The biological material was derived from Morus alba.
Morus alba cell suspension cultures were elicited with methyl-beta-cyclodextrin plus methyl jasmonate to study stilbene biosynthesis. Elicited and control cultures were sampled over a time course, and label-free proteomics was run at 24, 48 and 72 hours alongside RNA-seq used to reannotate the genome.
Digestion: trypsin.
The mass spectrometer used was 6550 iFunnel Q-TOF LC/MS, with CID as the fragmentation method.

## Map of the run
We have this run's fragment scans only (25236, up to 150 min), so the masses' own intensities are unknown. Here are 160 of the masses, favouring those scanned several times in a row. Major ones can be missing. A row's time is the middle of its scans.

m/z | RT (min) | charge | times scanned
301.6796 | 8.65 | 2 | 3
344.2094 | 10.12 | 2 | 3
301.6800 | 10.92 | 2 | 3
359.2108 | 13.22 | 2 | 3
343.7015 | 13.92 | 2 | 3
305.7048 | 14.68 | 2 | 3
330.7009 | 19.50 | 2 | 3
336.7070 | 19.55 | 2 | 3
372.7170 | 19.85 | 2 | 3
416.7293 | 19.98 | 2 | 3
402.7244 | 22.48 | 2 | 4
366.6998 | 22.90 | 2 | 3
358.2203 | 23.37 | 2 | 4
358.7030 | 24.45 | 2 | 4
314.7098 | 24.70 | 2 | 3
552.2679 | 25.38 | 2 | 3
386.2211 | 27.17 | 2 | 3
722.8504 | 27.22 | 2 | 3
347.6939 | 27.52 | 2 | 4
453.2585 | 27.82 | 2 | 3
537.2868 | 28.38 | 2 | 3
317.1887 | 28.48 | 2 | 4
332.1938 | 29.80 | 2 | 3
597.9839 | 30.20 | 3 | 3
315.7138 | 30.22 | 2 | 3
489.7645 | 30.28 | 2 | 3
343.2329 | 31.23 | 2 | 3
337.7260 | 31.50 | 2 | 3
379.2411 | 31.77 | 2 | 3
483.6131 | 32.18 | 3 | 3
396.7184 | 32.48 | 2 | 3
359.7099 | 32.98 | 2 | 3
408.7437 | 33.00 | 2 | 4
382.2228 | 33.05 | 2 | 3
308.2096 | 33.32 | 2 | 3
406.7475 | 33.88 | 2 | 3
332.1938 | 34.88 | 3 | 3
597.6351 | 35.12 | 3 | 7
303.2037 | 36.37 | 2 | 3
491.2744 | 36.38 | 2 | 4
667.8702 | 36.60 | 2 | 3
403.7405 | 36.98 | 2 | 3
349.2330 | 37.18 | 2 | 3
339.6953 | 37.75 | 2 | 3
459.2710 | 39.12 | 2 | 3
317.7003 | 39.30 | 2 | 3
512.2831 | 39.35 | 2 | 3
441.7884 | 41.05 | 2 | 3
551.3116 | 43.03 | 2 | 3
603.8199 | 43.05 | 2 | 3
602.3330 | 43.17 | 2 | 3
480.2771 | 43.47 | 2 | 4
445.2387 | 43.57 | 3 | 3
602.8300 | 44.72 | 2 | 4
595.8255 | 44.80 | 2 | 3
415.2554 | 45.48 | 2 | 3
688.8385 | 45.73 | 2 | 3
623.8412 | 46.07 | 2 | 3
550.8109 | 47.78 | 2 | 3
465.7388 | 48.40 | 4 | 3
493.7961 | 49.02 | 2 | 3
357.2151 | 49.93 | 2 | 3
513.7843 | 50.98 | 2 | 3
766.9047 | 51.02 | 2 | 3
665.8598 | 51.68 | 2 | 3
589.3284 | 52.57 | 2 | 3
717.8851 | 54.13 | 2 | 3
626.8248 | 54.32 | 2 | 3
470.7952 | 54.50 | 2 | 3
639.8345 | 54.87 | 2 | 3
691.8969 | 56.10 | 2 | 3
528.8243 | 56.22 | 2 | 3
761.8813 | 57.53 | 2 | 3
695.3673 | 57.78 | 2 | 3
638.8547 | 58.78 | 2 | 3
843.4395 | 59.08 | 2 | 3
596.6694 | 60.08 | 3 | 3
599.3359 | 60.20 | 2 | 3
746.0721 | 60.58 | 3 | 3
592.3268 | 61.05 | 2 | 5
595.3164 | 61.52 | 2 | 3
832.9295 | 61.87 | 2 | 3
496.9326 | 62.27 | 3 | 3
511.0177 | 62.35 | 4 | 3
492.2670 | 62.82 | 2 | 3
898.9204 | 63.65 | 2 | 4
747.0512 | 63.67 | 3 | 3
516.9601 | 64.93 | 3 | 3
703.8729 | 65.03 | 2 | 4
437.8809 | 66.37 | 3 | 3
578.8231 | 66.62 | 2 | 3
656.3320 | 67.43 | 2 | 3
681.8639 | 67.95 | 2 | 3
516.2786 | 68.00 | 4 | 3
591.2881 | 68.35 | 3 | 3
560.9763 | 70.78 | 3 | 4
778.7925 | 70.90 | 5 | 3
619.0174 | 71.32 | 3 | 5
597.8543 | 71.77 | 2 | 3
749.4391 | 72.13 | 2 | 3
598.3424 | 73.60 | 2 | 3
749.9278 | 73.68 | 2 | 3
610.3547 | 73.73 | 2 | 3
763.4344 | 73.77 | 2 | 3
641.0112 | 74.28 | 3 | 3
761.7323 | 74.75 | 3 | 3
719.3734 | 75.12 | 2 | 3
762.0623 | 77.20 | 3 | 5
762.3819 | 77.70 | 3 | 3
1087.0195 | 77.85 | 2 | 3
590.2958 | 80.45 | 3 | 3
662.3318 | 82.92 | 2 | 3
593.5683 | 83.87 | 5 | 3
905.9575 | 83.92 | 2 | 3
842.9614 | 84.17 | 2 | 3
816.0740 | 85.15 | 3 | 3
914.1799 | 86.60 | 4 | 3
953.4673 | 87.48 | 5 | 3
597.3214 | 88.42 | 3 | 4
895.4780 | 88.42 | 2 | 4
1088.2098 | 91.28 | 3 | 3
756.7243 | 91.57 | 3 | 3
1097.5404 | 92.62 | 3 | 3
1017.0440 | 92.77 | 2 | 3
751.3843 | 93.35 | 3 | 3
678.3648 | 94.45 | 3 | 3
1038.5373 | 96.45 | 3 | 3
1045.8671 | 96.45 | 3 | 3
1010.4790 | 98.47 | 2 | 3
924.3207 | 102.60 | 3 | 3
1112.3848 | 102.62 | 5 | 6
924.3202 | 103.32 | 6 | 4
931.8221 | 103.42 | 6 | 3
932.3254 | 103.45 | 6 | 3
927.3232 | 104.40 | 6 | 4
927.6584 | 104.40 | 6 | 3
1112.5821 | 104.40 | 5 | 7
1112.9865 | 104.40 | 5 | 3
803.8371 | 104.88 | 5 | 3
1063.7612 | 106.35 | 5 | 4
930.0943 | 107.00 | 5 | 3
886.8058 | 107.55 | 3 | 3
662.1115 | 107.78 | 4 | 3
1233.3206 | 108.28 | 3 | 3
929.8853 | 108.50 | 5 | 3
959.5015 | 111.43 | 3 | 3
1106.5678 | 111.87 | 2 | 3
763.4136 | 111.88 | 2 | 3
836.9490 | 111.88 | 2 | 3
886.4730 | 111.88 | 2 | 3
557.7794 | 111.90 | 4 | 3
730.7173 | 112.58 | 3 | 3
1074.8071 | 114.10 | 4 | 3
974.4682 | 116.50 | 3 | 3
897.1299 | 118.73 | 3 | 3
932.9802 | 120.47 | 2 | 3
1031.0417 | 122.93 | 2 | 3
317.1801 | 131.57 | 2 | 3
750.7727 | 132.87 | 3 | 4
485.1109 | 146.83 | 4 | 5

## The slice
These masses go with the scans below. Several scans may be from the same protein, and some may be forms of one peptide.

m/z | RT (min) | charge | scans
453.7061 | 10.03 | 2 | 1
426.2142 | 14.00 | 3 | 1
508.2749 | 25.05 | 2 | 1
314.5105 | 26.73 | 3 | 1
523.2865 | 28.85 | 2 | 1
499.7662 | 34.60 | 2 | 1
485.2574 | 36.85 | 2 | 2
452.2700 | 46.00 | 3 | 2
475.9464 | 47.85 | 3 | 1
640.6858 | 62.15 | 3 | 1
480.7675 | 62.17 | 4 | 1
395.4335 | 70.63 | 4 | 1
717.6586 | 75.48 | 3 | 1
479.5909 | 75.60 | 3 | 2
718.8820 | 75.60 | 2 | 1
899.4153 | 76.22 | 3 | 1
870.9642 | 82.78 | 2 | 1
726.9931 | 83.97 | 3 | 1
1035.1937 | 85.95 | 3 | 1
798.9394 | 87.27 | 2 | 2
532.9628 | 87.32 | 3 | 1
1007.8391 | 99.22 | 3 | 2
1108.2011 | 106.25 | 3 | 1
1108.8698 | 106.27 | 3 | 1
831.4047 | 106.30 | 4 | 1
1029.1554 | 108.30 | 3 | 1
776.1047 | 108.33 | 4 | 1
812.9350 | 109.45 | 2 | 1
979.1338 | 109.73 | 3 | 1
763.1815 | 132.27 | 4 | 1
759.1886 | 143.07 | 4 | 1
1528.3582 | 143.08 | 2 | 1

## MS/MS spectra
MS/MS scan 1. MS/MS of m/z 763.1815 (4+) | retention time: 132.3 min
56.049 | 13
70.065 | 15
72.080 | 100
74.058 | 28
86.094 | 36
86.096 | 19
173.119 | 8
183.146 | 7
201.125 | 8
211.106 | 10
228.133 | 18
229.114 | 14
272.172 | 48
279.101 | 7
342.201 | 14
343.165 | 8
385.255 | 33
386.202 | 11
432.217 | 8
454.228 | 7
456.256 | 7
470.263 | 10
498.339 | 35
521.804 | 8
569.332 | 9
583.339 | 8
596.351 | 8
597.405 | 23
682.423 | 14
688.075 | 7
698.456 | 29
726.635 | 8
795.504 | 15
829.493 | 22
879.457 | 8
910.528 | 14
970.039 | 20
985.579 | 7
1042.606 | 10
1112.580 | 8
Peptide: VQDLLLLDVTPLSQGLETAGGVMTVLIPR selected as M+1 (confidence 0.90)
Ions assigned: {"imm. P": 70.065, "imm. V": 72.080, "imm. L/I": 86.096, "int(VT)": 201.125, "b2-NH3": 211.106, "b2": 228.133, "y2": 272.172, "int(DLL)": 342.201, "b3": 343.165, "y3": 385.255, "int(LSQG)": 386.202, "int(QDLL)": 470.263, "y4": 498.339, "y10++": 521.804, "b5": 569.332, "y5": 597.405, "b6": 682.423, "y6": 698.456, "b7": 795.504, "y7": 829.493, "b8": 910.528, "y19++": 970.039, "y9": 985.579, "y10": 1042.606}

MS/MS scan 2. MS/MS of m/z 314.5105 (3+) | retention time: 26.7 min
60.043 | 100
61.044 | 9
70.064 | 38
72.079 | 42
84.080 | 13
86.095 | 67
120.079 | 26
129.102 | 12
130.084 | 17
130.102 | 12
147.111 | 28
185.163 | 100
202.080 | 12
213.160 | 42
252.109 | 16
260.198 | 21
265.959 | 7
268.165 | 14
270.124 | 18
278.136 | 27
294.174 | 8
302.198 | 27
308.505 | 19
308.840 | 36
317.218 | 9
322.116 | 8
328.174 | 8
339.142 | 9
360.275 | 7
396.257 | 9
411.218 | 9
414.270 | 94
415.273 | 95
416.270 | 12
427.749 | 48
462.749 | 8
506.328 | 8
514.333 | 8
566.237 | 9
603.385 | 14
Peptide: SNHPFVIK (confidence 0.99)
Ions assigned: {"imm. P": 70.064, "imm. V": 72.079, "imm. K-NH3": 84.080, "imm. L/I": 86.095, "imm. F": 120.079, "y1-H2O": 129.102, "y1-NH3": 130.084, "y1": 147.111, "int(VI-CO)": 185.163, "b2": 202.080, "int(VI)": 213.160, "int(NH)": 252.109, "y2": 260.198, "y5++": 302.198, "prec-H2O+++": 308.505, "prec-NH3+++": 308.840, "b3-NH3": 322.116, "b3": 339.142, "y7++": 427.749, "y4": 506.328, "b5-NH3": 566.237, "y5": 603.385}

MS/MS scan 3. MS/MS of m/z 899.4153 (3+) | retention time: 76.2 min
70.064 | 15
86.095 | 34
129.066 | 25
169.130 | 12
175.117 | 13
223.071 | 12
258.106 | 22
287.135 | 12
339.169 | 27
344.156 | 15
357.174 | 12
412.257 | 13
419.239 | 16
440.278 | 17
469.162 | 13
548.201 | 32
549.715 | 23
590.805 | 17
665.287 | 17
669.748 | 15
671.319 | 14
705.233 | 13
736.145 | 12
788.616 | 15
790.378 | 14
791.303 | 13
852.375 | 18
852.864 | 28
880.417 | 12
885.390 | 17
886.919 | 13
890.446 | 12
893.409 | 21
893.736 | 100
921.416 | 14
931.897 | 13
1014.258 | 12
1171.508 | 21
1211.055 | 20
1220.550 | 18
Peptide: unassigned

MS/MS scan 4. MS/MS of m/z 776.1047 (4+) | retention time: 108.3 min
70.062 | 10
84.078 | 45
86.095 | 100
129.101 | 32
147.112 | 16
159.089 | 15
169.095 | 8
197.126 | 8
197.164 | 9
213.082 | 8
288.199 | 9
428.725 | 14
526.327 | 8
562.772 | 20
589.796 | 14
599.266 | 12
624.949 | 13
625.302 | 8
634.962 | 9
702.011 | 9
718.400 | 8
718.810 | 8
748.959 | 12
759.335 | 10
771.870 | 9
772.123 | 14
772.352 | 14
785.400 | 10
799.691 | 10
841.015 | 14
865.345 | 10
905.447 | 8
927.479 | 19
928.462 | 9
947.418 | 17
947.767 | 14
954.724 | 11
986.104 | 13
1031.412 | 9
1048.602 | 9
Peptide: KIEDAIDAAIQWLDGNQLAESDEFEDK with a calcium ion in place of two protons (+37.947 Da) (unlocalised) (confidence 0.40); or anything else (confidence 0.60)
Ions assigned: {"imm. L/I": 86.095, "y1-H2O": 129.101, "y1": 147.112, "imm. W": 159.089, "b8++": 428.725, "b7": 785.400, "y15-H2O++": 865.345, "b9": 927.479, "y17++": 1031.412}

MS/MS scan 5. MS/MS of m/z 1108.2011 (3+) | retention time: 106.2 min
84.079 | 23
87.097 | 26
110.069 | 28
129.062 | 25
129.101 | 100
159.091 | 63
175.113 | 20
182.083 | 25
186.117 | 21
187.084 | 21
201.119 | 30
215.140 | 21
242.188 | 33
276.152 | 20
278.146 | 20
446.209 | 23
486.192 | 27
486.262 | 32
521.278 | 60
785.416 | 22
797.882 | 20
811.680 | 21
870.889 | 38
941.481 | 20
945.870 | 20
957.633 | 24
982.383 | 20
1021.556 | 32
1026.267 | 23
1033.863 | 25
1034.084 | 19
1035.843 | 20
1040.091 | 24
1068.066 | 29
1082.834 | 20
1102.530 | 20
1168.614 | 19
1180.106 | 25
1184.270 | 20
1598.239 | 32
Peptide: KIEDAIDAAIQWLDGNQLAESDEFEDKMK (confidence 0.90)
Ions assigned: {"y1-H2O": 129.101, "imm. W": 159.091, "b3++": 186.117, "b2": 242.188, "b4": 486.262, "y4": 521.278, "b7": 785.416, "y15++": 870.889, "b17++": 941.481, "prec-NH3+++": 1102.530, "b11": 1168.614}

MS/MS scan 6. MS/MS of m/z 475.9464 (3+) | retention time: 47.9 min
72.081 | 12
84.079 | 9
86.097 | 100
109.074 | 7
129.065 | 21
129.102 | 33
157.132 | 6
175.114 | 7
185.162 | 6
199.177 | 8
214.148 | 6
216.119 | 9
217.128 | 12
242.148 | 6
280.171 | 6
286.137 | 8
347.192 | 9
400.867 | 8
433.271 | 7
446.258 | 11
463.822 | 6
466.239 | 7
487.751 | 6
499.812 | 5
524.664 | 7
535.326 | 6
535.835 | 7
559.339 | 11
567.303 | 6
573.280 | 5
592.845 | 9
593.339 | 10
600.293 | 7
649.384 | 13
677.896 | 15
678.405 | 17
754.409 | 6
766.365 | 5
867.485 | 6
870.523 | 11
Peptide: AGLDAKPTILVAEK (confidence 0.99)
Ions assigned: {"imm. V": 72.081, "imm. K-NH3": 84.079, "imm. L/I": 86.097, "b2": 129.065, "y1-H2O": 129.102, "b3": 242.148, "y5++": 280.171, "int(GLD)": 286.137, "y3": 347.192, "y4": 446.258, "y9++": 499.812, "y10++": 535.326, "y5": 559.339, "y11++": 592.845, "y12++": 649.384, "y13++": 677.896, "b8": 754.409, "b9": 867.485, "y8": 870.523}

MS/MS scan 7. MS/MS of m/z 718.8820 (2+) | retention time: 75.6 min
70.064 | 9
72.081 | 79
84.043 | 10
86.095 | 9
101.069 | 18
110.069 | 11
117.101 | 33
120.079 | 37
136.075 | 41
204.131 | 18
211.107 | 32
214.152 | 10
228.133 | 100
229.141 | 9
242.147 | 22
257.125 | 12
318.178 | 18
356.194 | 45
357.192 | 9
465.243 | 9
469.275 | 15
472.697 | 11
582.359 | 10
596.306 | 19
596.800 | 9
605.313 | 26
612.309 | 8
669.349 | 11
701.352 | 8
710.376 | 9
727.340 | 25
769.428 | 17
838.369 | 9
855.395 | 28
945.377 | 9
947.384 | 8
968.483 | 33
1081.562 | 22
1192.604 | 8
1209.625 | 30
Peptide: VQQLLQDFFNGK (confidence 0.99)
Ions assigned: {"imm. V": 72.081, "imm. Q-NH3": 84.043, "imm. L/I": 86.095, "imm. Q": 101.069, "imm. F": 120.079, "y2": 204.131, "b2-NH3": 211.107, "int(QL-CO)": 214.152, "b2": 228.133, "int(QL)": 242.147, "int(QQ)": 257.125, "y3": 318.178, "b3": 356.194, "y4": 465.243, "b4": 469.275, "b5": 582.359, "y10-H2O++": 596.306, "y10-NH3++": 596.800, "y10++": 605.313, "y5": 612.309, "y11++": 669.349, "prec-NH3++": 710.376, "y6": 727.340, "y7-NH3": 838.369, "y7": 855.395, "y8": 968.483, "y9": 1081.562, "y10-NH3": 1192.604, "y10": 1209.625}

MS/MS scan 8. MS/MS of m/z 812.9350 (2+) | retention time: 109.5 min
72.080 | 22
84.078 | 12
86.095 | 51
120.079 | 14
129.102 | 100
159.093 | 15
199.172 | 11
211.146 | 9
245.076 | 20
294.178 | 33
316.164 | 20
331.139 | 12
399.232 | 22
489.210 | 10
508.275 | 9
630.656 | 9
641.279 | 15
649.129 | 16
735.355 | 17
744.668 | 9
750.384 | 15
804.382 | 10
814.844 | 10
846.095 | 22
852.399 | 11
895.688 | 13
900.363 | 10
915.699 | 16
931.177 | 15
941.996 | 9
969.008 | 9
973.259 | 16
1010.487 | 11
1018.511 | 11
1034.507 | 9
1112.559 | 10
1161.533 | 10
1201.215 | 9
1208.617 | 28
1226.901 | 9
Peptide: [Formyl]-LFKPFDELVVDFK (confidence 0.35); or anything else (confidence 0.65)
Ions assigned: {"imm. V": 72.080, "imm. L/I": 86.095, "imm. F": 120.079, "y1-H2O": 129.102, "y2": 294.178, "b3-H2O": 399.232, "y4": 508.275, "b8": 1018.511, "y10": 1208.617}

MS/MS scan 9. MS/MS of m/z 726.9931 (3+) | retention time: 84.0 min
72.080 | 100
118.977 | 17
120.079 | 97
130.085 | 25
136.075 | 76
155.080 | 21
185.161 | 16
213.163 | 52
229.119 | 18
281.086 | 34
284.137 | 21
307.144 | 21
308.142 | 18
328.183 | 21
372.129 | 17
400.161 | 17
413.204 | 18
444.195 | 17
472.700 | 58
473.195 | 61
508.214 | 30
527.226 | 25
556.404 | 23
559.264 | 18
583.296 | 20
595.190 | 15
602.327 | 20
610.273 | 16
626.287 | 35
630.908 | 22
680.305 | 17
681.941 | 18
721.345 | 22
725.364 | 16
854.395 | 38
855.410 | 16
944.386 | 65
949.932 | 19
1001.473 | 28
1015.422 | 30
Peptide: [Formyl]-HDFVVVEFYAPWC[Carbamidomethyl]GHC[Carbamidomethyl]K (confidence 0.50); or anything else (confidence 0.50)
Ions assigned: {"imm. V": 72.080, "imm. F": 120.079, "y1-NH3": 130.085, "imm. Y": 136.075, "int(VE)": 229.119, "b2": 281.086, "int(PW)": 284.137, "y2": 307.144, "a3": 400.161, "y3": 444.195, "y7++": 472.700, "y8++": 508.214, "b4": 527.226, "b5": 626.287, "b6": 725.364, "b7": 854.395, "y7": 944.386, "y15++": 949.932, "b8": 1001.473, "y8": 1015.422}

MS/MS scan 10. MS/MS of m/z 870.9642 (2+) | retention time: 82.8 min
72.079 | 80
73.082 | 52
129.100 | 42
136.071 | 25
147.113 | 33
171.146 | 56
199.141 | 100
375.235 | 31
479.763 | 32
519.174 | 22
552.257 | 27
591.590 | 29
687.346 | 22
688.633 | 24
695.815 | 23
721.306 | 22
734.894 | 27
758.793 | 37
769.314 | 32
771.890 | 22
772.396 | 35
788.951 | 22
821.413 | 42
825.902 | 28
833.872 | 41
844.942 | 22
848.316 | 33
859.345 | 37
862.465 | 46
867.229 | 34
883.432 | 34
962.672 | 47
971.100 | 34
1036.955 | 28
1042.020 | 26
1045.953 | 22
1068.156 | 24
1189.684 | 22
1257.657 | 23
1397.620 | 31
Peptide: unassigned

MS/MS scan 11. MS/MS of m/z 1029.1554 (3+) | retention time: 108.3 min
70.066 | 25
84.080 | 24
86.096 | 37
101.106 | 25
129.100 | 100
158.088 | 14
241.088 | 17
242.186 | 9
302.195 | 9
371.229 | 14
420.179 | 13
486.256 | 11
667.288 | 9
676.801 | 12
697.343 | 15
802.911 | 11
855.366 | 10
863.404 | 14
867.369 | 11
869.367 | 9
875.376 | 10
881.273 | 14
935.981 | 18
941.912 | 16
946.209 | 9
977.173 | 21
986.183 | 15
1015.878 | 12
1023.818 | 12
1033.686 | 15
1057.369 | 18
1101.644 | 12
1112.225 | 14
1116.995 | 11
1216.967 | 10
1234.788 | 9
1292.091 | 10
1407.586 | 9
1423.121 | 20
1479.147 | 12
Peptide: KIEDAIDAAIQWLDGNQLAESDEFEDK + a sodium ion in place of a proton (+21.982 Da) (site open) (confidence 0.40); or anything else (confidence 0.60)
Ions assigned: {"imm. K-NH3": 84.080, "imm. L/I": 86.096, "a1": 101.106, "b2": 242.186, "b3": 371.229, "b4": 486.256, "y5": 667.288, "b14++": 802.911, "y7": 869.367, "y23-NH3++": 1292.091, "y12-NH3": 1407.586, "y26++": 1479.147}

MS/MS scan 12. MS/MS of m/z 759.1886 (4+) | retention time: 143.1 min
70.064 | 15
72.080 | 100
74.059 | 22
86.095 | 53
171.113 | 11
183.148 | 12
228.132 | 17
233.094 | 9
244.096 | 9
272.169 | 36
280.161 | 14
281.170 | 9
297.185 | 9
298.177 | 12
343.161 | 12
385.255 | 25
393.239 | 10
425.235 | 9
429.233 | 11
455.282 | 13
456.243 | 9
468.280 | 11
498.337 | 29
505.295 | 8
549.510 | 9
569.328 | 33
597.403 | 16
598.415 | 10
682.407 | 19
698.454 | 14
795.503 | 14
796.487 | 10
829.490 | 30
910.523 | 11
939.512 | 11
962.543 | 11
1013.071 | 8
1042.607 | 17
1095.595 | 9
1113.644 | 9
Peptide: VQDLLLLDVTPLSLGIETAGGVMTVLIPR (confidence 0.50); or VQDLLLLDVTPLSLGLETAGGVMTVLIPR (confidence 0.50)
The I/L forms fit the peaks equally well.
Ions assigned (best match): {"imm. P": 70.064, "imm. V": 72.080, "imm. T": 74.059, "imm. L/I": 86.095, "int(LG)": 171.113, "b2": 228.132, "int(MT)": 233.094, "y2": 272.169, "int(VTP)": 298.177, "b3": 343.161, "y3": 385.255, "int(LDVT)": 429.233, "int(DLLL)": 455.282, "b4": 456.243, "int(PLSLG)": 468.280, "y4": 498.337, "b5": 569.328, "y5": 597.403, "b6": 682.407, "y6": 698.454, "b7": 795.503, "y7": 829.490, "b8": 910.523, "y19++": 962.543, "y20++": 1013.071, "y10": 1042.607, "y11": 1113.644}

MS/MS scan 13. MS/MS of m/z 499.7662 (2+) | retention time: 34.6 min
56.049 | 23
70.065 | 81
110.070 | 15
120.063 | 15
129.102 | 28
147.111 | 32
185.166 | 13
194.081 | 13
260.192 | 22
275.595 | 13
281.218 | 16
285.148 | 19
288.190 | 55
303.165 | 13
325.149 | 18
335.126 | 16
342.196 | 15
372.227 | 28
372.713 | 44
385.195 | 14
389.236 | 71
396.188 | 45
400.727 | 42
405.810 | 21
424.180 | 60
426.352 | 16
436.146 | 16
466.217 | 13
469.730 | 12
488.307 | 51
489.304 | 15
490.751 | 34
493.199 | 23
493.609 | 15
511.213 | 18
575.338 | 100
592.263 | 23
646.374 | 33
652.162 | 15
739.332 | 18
Peptide: [Gln->pyro-Glu]-QSGPASVEIK (confidence 0.90)
Ions assigned: {"imm. P": 70.065, "y1-H2O": 129.102, "y1": 147.111, "y2": 260.192, "y3": 389.236, "a5": 396.188, "y8++": 400.727, "b5": 424.180, "y4": 488.307, "prec-H2O++": 490.751, "b6-H2O": 493.199, "b6": 511.213, "y5": 575.338, "b7-H2O": 592.263, "y6": 646.374, "b8": 739.332}

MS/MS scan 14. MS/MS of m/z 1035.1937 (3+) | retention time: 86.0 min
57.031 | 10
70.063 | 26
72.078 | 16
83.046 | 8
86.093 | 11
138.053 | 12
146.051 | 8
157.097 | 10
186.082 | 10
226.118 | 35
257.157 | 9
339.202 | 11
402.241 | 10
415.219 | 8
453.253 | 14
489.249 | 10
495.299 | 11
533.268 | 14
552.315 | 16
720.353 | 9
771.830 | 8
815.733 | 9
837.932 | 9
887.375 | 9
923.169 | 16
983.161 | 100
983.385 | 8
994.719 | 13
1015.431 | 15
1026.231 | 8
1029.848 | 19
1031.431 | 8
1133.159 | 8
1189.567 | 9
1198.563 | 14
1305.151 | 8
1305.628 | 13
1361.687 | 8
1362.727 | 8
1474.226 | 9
Peptide: GVPQINVC[Carbamidomethyl]FDIDANGILNVSAEDKTTGQK (confidence 0.60); or anything else (confidence 0.40)
Ions assigned: {"imm. P": 70.063, "b2": 157.097, "int(PQI)": 339.202, "y9++": 489.249, "b5": 495.299, "int(PQINV)": 552.315, "y16++": 837.932, "y22-H2O++": 1189.567, "y22++": 1198.563, "y24++": 1305.151, "y25++": 1361.687, "y27++": 1474.226}

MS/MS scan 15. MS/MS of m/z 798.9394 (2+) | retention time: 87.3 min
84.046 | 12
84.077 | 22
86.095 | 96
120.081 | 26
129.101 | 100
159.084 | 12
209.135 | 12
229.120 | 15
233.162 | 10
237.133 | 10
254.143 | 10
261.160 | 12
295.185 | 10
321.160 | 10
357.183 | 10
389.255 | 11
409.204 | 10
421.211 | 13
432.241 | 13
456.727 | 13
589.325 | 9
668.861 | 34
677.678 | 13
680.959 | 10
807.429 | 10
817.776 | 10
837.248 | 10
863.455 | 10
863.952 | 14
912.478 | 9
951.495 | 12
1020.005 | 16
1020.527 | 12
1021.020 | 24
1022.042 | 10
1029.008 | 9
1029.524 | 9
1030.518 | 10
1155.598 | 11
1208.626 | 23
Peptide: LFKPFDELVVDFK (confidence 0.90)
Ions assigned: {"imm. E-H2O": 84.046, "imm. L/I": 86.095, "imm. F": 120.081, "y1-H2O": 129.101, "b2": 261.160, "b3": 389.255, "y3": 409.204, "y11++": 668.861, "y10": 1208.626}

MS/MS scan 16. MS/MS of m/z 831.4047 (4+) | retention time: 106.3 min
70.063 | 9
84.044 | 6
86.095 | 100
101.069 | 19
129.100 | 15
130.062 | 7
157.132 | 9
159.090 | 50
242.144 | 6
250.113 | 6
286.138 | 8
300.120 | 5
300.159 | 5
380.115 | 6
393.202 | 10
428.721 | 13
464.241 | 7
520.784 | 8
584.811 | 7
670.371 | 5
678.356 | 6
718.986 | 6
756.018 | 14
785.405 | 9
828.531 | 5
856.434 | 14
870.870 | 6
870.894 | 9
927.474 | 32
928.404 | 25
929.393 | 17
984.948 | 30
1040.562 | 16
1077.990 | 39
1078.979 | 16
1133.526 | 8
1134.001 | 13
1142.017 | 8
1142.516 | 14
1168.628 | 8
Same neutral mass as scan 5, at another charge and at about the same time. Shared peaks include that scan's b7, b11 and y15++.
Peptide: KIEDAIDAAIQWLDGNQLAESDEFEDKMK (confidence 0.90)
Ions assigned: {"imm. E-H2O": 84.044, "imm. L/I": 86.095, "imm. W": 159.090, "int(LDG)": 286.138, "b7++": 393.202, "b8++": 428.721, "b9++": 464.241, "b10++": 520.784, "b11++": 584.811, "b6": 670.371, "y18+++": 718.986, "b7": 785.405, "b8": 856.434, "y15++": 870.894, "b9": 927.474, "y16++": 928.404, "y17++": 984.948, "b10": 1040.562, "y18++": 1077.990, "y19++": 1142.017, "y19++ isotope": 1142.516, "b11": 1168.628}

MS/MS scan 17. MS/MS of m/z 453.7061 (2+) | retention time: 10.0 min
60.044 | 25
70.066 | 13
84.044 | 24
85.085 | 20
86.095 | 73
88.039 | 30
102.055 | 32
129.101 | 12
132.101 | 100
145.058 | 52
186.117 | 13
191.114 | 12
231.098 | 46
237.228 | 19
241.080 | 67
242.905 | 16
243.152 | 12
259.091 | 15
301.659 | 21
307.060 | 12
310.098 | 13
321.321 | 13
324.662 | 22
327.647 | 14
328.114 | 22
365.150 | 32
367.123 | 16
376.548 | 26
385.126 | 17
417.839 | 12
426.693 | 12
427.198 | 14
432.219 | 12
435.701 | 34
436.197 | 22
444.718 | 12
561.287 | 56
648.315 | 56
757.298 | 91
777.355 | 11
Peptide: EESGKDEL (confidence 0.95)
Ions assigned: {"imm. S": 60.044, "imm. E-H2O": 84.044, "imm. L/I": 86.095, "imm. D": 88.039, "a1": 102.055, "y1": 132.101, "int(SG)": 145.058, "a2": 231.098, "b2-H2O": 241.080, "b2": 259.091, "y6++": 324.662, "b3-H2O": 328.114, "y5": 561.287, "y6": 648.315, "b7-H2O": 757.298, "y7": 777.355}

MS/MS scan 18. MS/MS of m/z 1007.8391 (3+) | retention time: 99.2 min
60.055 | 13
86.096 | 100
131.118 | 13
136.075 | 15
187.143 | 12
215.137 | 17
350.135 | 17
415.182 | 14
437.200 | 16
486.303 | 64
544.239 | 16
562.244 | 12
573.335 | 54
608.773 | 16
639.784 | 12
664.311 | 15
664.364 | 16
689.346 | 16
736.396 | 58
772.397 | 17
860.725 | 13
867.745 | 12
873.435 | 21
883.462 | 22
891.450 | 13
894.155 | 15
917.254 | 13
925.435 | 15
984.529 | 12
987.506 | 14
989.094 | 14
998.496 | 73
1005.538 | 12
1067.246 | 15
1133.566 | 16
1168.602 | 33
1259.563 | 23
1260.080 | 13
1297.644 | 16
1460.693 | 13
Peptide: TLSSTAQTTIEIDSLYEGIDFYSPITR (confidence 0.90)
Ions assigned: {"imm. L/I": 86.096, "imm. Y": 136.075, "a2": 187.143, "b2": 215.137, "int(YEG)": 350.135, "int(EGID)": 415.182, "y4": 486.303, "y5": 573.335, "b7": 689.346, "y6": 736.396, "b8-H2O": 772.397, "b9-H2O": 873.435, "y7": 883.462, "b9": 891.450, "b10-NH3": 987.506, "y8": 998.496, "b11": 1133.566, "y10": 1168.602, "y11": 1297.644, "y12": 1460.693}

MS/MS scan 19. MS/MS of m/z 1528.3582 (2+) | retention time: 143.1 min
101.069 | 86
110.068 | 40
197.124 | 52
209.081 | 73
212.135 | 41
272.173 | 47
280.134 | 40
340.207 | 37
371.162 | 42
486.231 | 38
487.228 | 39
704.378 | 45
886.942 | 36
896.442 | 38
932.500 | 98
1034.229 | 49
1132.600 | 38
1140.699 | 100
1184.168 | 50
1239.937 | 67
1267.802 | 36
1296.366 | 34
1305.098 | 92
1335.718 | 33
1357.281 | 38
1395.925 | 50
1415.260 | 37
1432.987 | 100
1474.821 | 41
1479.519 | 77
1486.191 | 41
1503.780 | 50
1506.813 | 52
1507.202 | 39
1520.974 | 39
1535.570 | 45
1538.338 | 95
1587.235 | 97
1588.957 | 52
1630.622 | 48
Peptide: unidentified

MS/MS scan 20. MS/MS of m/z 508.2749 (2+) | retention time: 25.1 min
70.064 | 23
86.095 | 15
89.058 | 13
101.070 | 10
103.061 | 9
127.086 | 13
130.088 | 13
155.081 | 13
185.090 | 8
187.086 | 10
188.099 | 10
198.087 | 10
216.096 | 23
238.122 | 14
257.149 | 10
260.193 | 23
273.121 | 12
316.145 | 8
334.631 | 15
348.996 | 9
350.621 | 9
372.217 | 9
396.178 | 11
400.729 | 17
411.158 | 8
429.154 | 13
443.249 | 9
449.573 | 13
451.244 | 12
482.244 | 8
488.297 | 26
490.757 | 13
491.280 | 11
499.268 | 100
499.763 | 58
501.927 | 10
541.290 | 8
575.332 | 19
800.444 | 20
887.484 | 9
Compared with scan 13, the neutral mass is about 17.02 Da heavier. Shared peaks include that scan's y2, y4, y5 and y8++.
Peptide: QSGPASVEIK (confidence 0.99)
Ions assigned: {"imm. P": 70.064, "imm. L/I": 86.095, "a1": 101.070, "int(GP-CO)": 127.086, "y1-NH3": 130.088, "int(GP)": 155.081, "a2": 188.099, "b2-H2O": 198.087, "b2": 216.096, "y2": 260.193, "b3": 273.121, "y7++": 372.217, "y8++": 400.729, "y4": 488.297, "prec-H2O++": 499.268, "prec-NH3++": 499.763, "y5": 575.332, "y8": 800.444, "y9": 887.484}

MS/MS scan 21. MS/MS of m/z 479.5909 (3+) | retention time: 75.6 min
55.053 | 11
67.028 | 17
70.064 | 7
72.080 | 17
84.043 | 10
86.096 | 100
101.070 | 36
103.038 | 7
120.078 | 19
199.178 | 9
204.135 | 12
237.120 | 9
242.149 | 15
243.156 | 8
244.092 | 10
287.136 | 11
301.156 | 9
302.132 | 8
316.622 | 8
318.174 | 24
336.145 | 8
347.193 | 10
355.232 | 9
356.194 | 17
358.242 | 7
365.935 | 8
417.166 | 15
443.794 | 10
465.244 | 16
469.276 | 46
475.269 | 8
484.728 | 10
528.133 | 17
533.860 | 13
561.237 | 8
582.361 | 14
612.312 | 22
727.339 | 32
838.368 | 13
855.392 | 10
The same neutral mass as scan 7, at another charge and at about the same time. Recurring here: scan 7's b4, b5, y2, y3, y4, y5, y6 and y7.
Peptide: VQQLLQDFFNGK (confidence 0.99)
Ions assigned: {"imm. V": 72.080, "imm. Q-NH3": 84.043, "imm. L/I": 86.096, "imm. Q": 101.070, "imm. F": 120.078, "y2": 204.135, "int(QL)": 242.149, "int(QD)": 244.092, "y3": 318.174, "int(QLL)": 355.232, "b3": 356.194, "y4": 465.244, "b4": 469.276, "b5": 582.361, "y5": 612.312, "y6": 727.339, "y7-NH3": 838.368, "y7": 855.392}

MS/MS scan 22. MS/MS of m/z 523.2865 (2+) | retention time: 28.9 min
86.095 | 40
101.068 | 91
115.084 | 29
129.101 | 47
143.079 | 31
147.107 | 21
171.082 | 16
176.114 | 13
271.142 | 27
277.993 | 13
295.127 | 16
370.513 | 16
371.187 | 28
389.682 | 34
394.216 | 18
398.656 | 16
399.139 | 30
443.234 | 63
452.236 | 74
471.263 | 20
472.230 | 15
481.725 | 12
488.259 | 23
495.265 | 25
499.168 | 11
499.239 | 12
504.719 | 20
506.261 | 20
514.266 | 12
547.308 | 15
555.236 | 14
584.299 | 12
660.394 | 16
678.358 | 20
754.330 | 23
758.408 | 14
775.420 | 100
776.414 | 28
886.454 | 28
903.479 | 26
Peptide: AAQDLSEIAK (confidence 0.90)
Ions assigned: {"imm. L/I": 86.095, "a2": 115.084, "y1-H2O": 129.101, "b2": 143.079, "b3": 271.142, "y8-H2O++": 443.234, "y5": 547.308, "y6": 660.394, "y7": 775.420, "y8-NH3": 886.454, "y8": 903.479}

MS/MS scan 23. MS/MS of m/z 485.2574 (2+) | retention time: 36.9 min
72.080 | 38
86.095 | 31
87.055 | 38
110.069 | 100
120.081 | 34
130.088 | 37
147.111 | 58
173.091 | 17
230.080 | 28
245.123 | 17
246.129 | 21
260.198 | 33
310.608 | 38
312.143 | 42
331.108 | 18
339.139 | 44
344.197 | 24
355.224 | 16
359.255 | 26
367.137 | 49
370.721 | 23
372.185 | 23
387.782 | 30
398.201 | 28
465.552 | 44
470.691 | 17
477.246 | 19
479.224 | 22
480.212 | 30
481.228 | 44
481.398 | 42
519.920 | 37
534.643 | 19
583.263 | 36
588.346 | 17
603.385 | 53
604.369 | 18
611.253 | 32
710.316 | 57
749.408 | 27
Compared with scan 2, the neutral mass is about 27.99 Da heavier. Shared peaks include that scan's y1, y2 and y5. Shifted by that mass: scan 2's b3 to 367.137.
Peptide: [Formyl]-SNHPFVIK (confidence 0.60); or S[Formyl]NHPFVIK (confidence 0.25); or anything else (confidence 0.15)
The doubt is over which residue is modified.
Ions assigned (best match): {"imm. V": 72.080, "imm. L/I": 86.095, "imm. N": 87.055, "imm. H": 110.069, "imm. F": 120.081, "y1-NH3": 130.088, "y1": 147.111, "b2": 230.080, "y2": 260.198, "a3": 339.139, "int(PFV)": 344.197, "b3": 367.137, "y6++": 370.721, "a5": 583.263, "y5": 603.385, "b5": 611.253, "b6": 710.316}

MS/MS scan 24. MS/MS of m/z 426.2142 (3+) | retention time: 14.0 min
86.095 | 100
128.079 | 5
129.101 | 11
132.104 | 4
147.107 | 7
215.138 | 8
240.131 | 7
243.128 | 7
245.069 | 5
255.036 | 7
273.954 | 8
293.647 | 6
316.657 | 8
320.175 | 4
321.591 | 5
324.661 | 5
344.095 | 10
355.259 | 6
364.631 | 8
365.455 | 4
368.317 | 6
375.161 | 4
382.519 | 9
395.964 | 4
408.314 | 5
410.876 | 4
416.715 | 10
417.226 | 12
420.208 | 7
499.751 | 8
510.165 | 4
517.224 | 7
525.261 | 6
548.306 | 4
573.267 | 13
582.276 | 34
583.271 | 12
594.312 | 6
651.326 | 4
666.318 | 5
Peptide: IEKEESGKDEL (confidence 0.85); or anything else (confidence 0.15)
Ions assigned: {"imm. L/I": 86.095, "y1": 132.104, "a2": 215.138, "y6++": 324.661, "prec-H2O+++": 420.208, "b9-H2O++": 499.751, "b10++": 573.267, "y10++": 582.276}

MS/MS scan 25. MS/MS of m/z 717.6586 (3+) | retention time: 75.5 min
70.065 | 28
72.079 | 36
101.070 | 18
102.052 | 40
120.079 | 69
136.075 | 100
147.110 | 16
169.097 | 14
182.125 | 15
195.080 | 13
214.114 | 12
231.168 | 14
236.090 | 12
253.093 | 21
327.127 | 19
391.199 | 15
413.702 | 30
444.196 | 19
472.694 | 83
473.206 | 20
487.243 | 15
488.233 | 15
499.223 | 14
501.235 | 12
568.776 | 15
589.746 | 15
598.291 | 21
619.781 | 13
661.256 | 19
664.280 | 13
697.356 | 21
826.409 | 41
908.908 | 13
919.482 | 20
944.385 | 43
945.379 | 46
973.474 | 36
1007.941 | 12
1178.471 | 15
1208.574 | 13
Peptide: HDFVVVEFYAPWC[Carbamidomethyl]GHC[Carbamidomethyl]K (confidence 0.99)
Ions assigned: {"imm. P": 70.065, "imm. V": 72.079, "imm. F": 120.079, "imm. Y": 136.075, "y1": 147.110, "int(AP)": 169.097, "b2": 253.093, "b7++": 413.702, "y3": 444.196, "y7++": 472.694, "b8++": 487.243, "b4": 499.223, "b9++": 568.776, "y9++": 589.746, "b5": 598.291, "y5": 661.256, "b6": 697.356, "b7": 826.409, "y7": 944.385, "b8": 973.474, "y9": 1178.471}

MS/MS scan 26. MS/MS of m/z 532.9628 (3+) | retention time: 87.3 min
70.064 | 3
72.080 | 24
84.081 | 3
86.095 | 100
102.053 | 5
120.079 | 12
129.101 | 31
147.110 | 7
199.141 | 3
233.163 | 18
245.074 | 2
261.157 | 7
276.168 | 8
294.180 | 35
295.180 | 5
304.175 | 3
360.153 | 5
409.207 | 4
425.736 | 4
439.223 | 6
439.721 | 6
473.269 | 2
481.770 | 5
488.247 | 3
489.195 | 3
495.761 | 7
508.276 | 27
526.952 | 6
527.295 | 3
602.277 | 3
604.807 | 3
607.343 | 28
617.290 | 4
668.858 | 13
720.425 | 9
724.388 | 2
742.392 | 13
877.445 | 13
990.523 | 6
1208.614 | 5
The same neutral mass as scan 15, at another charge and at about the same time. The peaks in common include scan 15's b2, y3, y10 and y11++.
Peptide: LFKPFDELVVDFK (confidence 0.99)
Ions assigned: {"imm. P": 70.064, "imm. V": 72.080, "imm. K-NH3": 84.081, "imm. L/I": 86.095, "imm. E": 102.053, "imm. F": 120.079, "y1-H2O": 129.101, "y1": 147.110, "int(VV)": 199.141, "a2": 233.163, "int(DE)": 245.074, "b2": 261.157, "y2-H2O": 276.168, "y2": 294.180, "y5++": 304.175, "int(PFD)": 360.153, "y3": 409.207, "b7++": 439.223, "b7++ isotope": 439.721, "int(KPFD)": 488.247, "int(PFDE)": 489.195, "b8++": 495.761, "y4": 508.276, "prec-H2O+++": 526.952, "int(PFDEL)": 602.277, "y10++": 604.807, "y5": 607.343, "y11++": 668.858, "y6": 720.425, "y12++": 742.392, "b7": 877.445, "b8": 990.523, "y10": 1208.614}

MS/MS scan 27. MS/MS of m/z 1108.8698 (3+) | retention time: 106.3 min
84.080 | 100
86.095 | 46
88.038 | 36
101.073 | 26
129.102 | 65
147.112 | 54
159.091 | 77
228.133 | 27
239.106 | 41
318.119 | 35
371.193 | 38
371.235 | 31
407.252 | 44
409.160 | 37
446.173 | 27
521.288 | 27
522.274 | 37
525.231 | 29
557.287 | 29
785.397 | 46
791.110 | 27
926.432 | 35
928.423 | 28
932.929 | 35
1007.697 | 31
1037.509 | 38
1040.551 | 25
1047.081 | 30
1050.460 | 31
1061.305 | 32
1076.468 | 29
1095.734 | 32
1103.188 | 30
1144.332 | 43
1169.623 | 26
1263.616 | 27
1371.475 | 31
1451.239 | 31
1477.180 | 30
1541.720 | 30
Peptide: KIEDAIDAAIQWLDGNQLAESDEFEDKMK selected as M+2 (confidence 0.85); or anything else (confidence 0.15)
Ions assigned: {"imm. K-NH3": 84.080, "imm. L/I": 86.095, "imm. D": 88.038, "y1-H2O": 129.102, "y1": 147.112, "imm. W": 159.091, "b5": 557.287, "b7": 785.397, "y7": 926.432, "b10": 1040.551, "b23++": 1263.616}

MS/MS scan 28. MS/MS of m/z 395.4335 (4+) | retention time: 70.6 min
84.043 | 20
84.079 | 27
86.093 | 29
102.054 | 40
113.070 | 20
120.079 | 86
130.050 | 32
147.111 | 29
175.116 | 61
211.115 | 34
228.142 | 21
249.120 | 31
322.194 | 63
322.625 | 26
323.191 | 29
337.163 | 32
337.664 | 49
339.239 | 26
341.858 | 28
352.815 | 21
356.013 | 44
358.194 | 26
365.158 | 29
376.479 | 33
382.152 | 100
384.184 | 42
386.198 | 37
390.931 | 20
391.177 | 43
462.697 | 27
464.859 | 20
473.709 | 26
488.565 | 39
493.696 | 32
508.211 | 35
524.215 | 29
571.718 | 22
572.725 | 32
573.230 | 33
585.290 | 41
Peptide: unidentified

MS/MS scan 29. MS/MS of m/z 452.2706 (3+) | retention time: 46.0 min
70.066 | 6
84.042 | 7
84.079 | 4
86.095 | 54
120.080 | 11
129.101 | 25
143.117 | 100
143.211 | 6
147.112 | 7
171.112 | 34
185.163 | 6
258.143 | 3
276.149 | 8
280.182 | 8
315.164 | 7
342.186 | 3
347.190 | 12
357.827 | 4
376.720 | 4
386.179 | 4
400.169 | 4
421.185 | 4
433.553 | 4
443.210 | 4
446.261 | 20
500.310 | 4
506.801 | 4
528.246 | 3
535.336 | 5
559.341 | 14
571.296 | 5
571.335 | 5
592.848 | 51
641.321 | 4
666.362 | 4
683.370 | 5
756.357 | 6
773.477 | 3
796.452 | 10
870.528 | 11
Relative to scan 6, the neutral mass is about 71.03 Da lighter. The peaks in common include that scan's y3, y4, y5, y8, y10++ and y11++. Shifted by that mass: scan 6's b8 to 683.370 (b7 here), b9 to 796.452 (b8 here).
Peptide: GLDAKPTILVAEK (confidence 0.99)
Ions assigned: {"imm. P": 70.066, "imm. K-NH3": 84.079, "imm. L/I": 86.095, "y1-H2O": 129.101, "a2": 143.117, "y1": 147.112, "b2": 171.112, "a3": 258.143, "y5++": 280.182, "int(DAK)": 315.164, "b7++": 342.186, "y3": 347.190, "y4": 446.261, "y10++": 535.336, "y5": 559.341, "y11++": 592.848, "b7": 683.370, "y7": 773.477, "b8": 796.452, "y8": 870.528}

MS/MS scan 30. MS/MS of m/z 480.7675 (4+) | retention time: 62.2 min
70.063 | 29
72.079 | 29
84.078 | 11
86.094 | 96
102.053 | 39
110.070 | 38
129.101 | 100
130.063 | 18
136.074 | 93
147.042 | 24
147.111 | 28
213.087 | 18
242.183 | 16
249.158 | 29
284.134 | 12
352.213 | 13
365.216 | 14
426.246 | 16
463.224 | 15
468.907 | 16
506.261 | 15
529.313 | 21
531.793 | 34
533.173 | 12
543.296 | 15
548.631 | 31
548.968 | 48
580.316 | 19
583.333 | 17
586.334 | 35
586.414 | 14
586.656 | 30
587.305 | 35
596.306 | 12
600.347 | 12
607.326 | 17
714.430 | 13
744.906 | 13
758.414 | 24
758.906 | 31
Peptide: YLKPNLEPDHIAPWVK (confidence 0.99)
Ions assigned: {"imm. P": 70.063, "imm. V": 72.079, "imm. L/I": 86.094, "imm. H": 110.070, "y1-H2O": 129.101, "imm. Y": 136.074, "y1": 147.111, "int(PD)": 213.087, "a2": 249.158, "b6++": 365.216, "y4": 529.313, "y9++": 531.793, "y14+++": 548.631, "y14+++ isotope": 548.968, "y5-NH3": 583.333, "y15+++": 586.334, "y10-H2O++": 587.305, "y10++": 596.306, "y5": 600.347, "b13++": 744.906, "y13++": 758.414}

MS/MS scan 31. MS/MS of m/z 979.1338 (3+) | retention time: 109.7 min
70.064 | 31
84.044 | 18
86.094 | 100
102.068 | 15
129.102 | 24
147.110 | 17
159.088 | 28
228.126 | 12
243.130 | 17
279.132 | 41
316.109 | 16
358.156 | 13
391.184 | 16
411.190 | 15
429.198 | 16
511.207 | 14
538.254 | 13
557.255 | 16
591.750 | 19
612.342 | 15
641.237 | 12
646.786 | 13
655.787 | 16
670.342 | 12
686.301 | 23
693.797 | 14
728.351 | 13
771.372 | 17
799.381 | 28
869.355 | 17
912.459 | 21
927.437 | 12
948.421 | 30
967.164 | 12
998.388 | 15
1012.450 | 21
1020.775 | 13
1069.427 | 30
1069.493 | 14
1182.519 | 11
Peptide: IEDAIDAAIQWLDGNQLAESDEFEDK (confidence 0.90)
Ions assigned: {"imm. E-H2O": 84.044, "imm. L/I": 86.094, "y1-H2O": 129.102, "y1": 147.110, "b2": 243.130, "b3": 358.156, "y3": 391.184, "b4-H2O": 411.190, "b4": 429.198, "y4": 538.254, "y11-H2O++": 646.786, "y11++": 655.787, "b7": 728.351, "b8": 799.381, "y7": 869.355, "b9": 912.459, "y16++": 948.421, "y8": 998.388, "y17++": 1012.450, "y9": 1069.427, "y10": 1182.519}

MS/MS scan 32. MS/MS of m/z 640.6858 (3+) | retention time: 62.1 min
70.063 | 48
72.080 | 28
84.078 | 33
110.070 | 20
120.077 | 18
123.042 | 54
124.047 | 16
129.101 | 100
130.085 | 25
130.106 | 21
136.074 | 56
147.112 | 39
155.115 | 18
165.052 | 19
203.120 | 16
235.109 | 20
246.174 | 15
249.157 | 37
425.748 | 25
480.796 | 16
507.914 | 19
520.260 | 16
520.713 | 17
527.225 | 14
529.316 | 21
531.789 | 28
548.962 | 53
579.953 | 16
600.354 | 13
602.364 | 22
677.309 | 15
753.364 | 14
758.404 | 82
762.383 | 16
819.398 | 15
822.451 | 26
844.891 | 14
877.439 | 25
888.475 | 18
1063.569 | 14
The same neutral mass as scan 30, in a different charge state and at about the same time. Recurring here: that scan's y1, y4, y5, y9++ and y13++.
Peptide: YLKPNLEPDHIAPWVK (confidence 0.90)
Ions assigned: {"imm. P": 70.063, "imm. V": 72.080, "imm. H": 110.070, "y1-NH3": 130.085, "imm. Y": 136.074, "y1": 147.112, "a2": 249.157, "y7++": 425.748, "y4": 529.316, "y9++": 531.789, "y5": 600.354, "y13++": 758.404, "y14++": 822.451}

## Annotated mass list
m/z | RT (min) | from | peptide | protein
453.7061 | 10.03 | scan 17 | EESGKDEL | Protein disulfide-isomerase (W9R743)
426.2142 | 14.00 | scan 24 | IEKEESGKDEL | Protein disulfide-isomerase (W9R743)
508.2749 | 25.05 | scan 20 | QSGPASVEIK | Protein disulfide-isomerase (W9R743)
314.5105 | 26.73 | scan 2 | SNHPFVIK | Protein disulfide-isomerase (W9R743)
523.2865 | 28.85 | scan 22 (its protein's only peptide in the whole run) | AAQDLSEIAK | Protein FATTY ACID EXPORT 3 (W9QS60) (rests on one peptide)
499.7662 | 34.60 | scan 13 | [Gln->pyro-Glu]-QSGPASVEIK | Protein disulfide-isomerase (W9R743)
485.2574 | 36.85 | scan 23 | [Formyl]-SNHPFVIK (site uncertain) | Protein disulfide-isomerase (W9R743)
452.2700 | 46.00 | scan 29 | GLDAKPTILVAEK | D-3-phosphoglycerate dehydrogenase (W9SMF3)
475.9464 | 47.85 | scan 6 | AGLDAKPTILVAEK | D-3-phosphoglycerate dehydrogenase (W9SMF3)
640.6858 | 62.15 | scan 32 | YLKPNLEPDHIAPWVK | Protein disulfide-isomerase (W9R743)
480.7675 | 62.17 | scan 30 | YLKPNLEPDHIAPWVK | Protein disulfide-isomerase (W9R743)
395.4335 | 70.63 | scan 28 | no label | -
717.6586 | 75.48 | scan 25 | HDFVVVEFYAPWC[Carbamidomethyl]GHC[Carbamidomethyl]K | Protein disulfide-isomerase (W9R743)
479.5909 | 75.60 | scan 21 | VQQLLQDFFNGK | Heat shock 70 kDa protein 4 (W9R8D4)
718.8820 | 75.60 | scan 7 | VQQLLQDFFNGK | Heat shock 70 kDa protein 4 (W9R8D4)
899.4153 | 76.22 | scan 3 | no label | -
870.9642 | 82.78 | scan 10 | no label | -
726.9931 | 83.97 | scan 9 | [Formyl]-HDFVVVEFYAPWC[Carbamidomethyl]GHC[Carbamidomethyl]K (only a guess) | Protein disulfide-isomerase (W9R743), if the peptide is right
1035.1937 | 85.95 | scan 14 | GVPQINVC[Carbamidomethyl]FDIDANGILNVSAEDKTTGQK (uncertain) | Heat shock 70 kDa protein 4 (W9R8D4), if the peptide is right
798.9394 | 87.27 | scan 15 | LFKPFDELVVDFK | Protein disulfide-isomerase (W9R743)
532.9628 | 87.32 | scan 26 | LFKPFDELVVDFK | Protein disulfide-isomerase (W9R743)
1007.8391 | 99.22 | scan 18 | TLSSTAQTTIEIDSLYEGIDFYSPITR | Heat shock 70 kDa protein 4 (W9R8D4)
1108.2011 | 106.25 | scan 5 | KIEDAIDAAIQWLDGNQLAESDEFEDKMK | Heat shock 70 kDa protein 4 (W9R8D4)
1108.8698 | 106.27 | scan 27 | KIEDAIDAAIQWLDGNQLAESDEFEDKMK selected as M+2 | Heat shock 70 kDa protein 4 (W9R8D4)
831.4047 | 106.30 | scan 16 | KIEDAIDAAIQWLDGNQLAESDEFEDKMK | Heat shock 70 kDa protein 4 (W9R8D4)
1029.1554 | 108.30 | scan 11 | KIEDAIDAAIQWLDGNQLAESDEFEDK + a sodium ion in place of a proton (+21.982 Da) (site open) (only a guess) | Heat shock 70 kDa protein 4 (W9R8D4), if the peptide is right
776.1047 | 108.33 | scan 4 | KIEDAIDAAIQWLDGNQLAESDEFEDK + a calcium ion in place of two protons (+37.947 Da) (site open) (only a guess) | Heat shock 70 kDa protein 4 (W9R8D4), if the peptide is right
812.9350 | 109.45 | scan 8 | [Formyl]-LFKPFDELVVDFK (only a guess) | Protein disulfide-isomerase (W9R743), if the peptide is right
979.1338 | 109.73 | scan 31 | IEDAIDAAIQWLDGNQLAESDEFEDK | Heat shock 70 kDa protein 4 (W9R8D4)
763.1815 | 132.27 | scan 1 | VQDLLLLDVTPLSQGLETAGGVMTVLIPR selected as M+1 | a variant or close relative of Heat shock 70 kDa protein 4 (W9R8D4)
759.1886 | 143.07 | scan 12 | VQDLLLLDVTPLSLGIETAGGVMTVLIPR (I or L uncertain) | Heat shock 70 kDa protein 4 (W9R8D4)
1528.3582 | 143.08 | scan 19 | no label | -

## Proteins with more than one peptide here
- Scans 1, 5, 7, 12, 16, 18, 21, 27 and 31: 6 peptides of Heat shock 70 kDa protein 4 (L484_026318, W9R8D4, Morus notabilis) or of its close relatives. Scans 4, 11 and 14 may belong here too.
- Scans 2, 13, 15, 17, 20, 23, 24, 25, 26, 30 and 32: 7 peptides of Protein disulfide-isomerase (L484_013361, W9R743, Morus notabilis). These scans cover residues 46-62, 138-147, 214-226, 253-260, 336-351 and 492-502 of its 502 residues. Scans 8 and 9 may belong here too.
- Scans 6 and 29: 2 peptides of D-3-phosphoglycerate dehydrogenase (L484_027471, W9SMF3, Morus notabilis). These scans cover residues 54-67 of its 182 residues.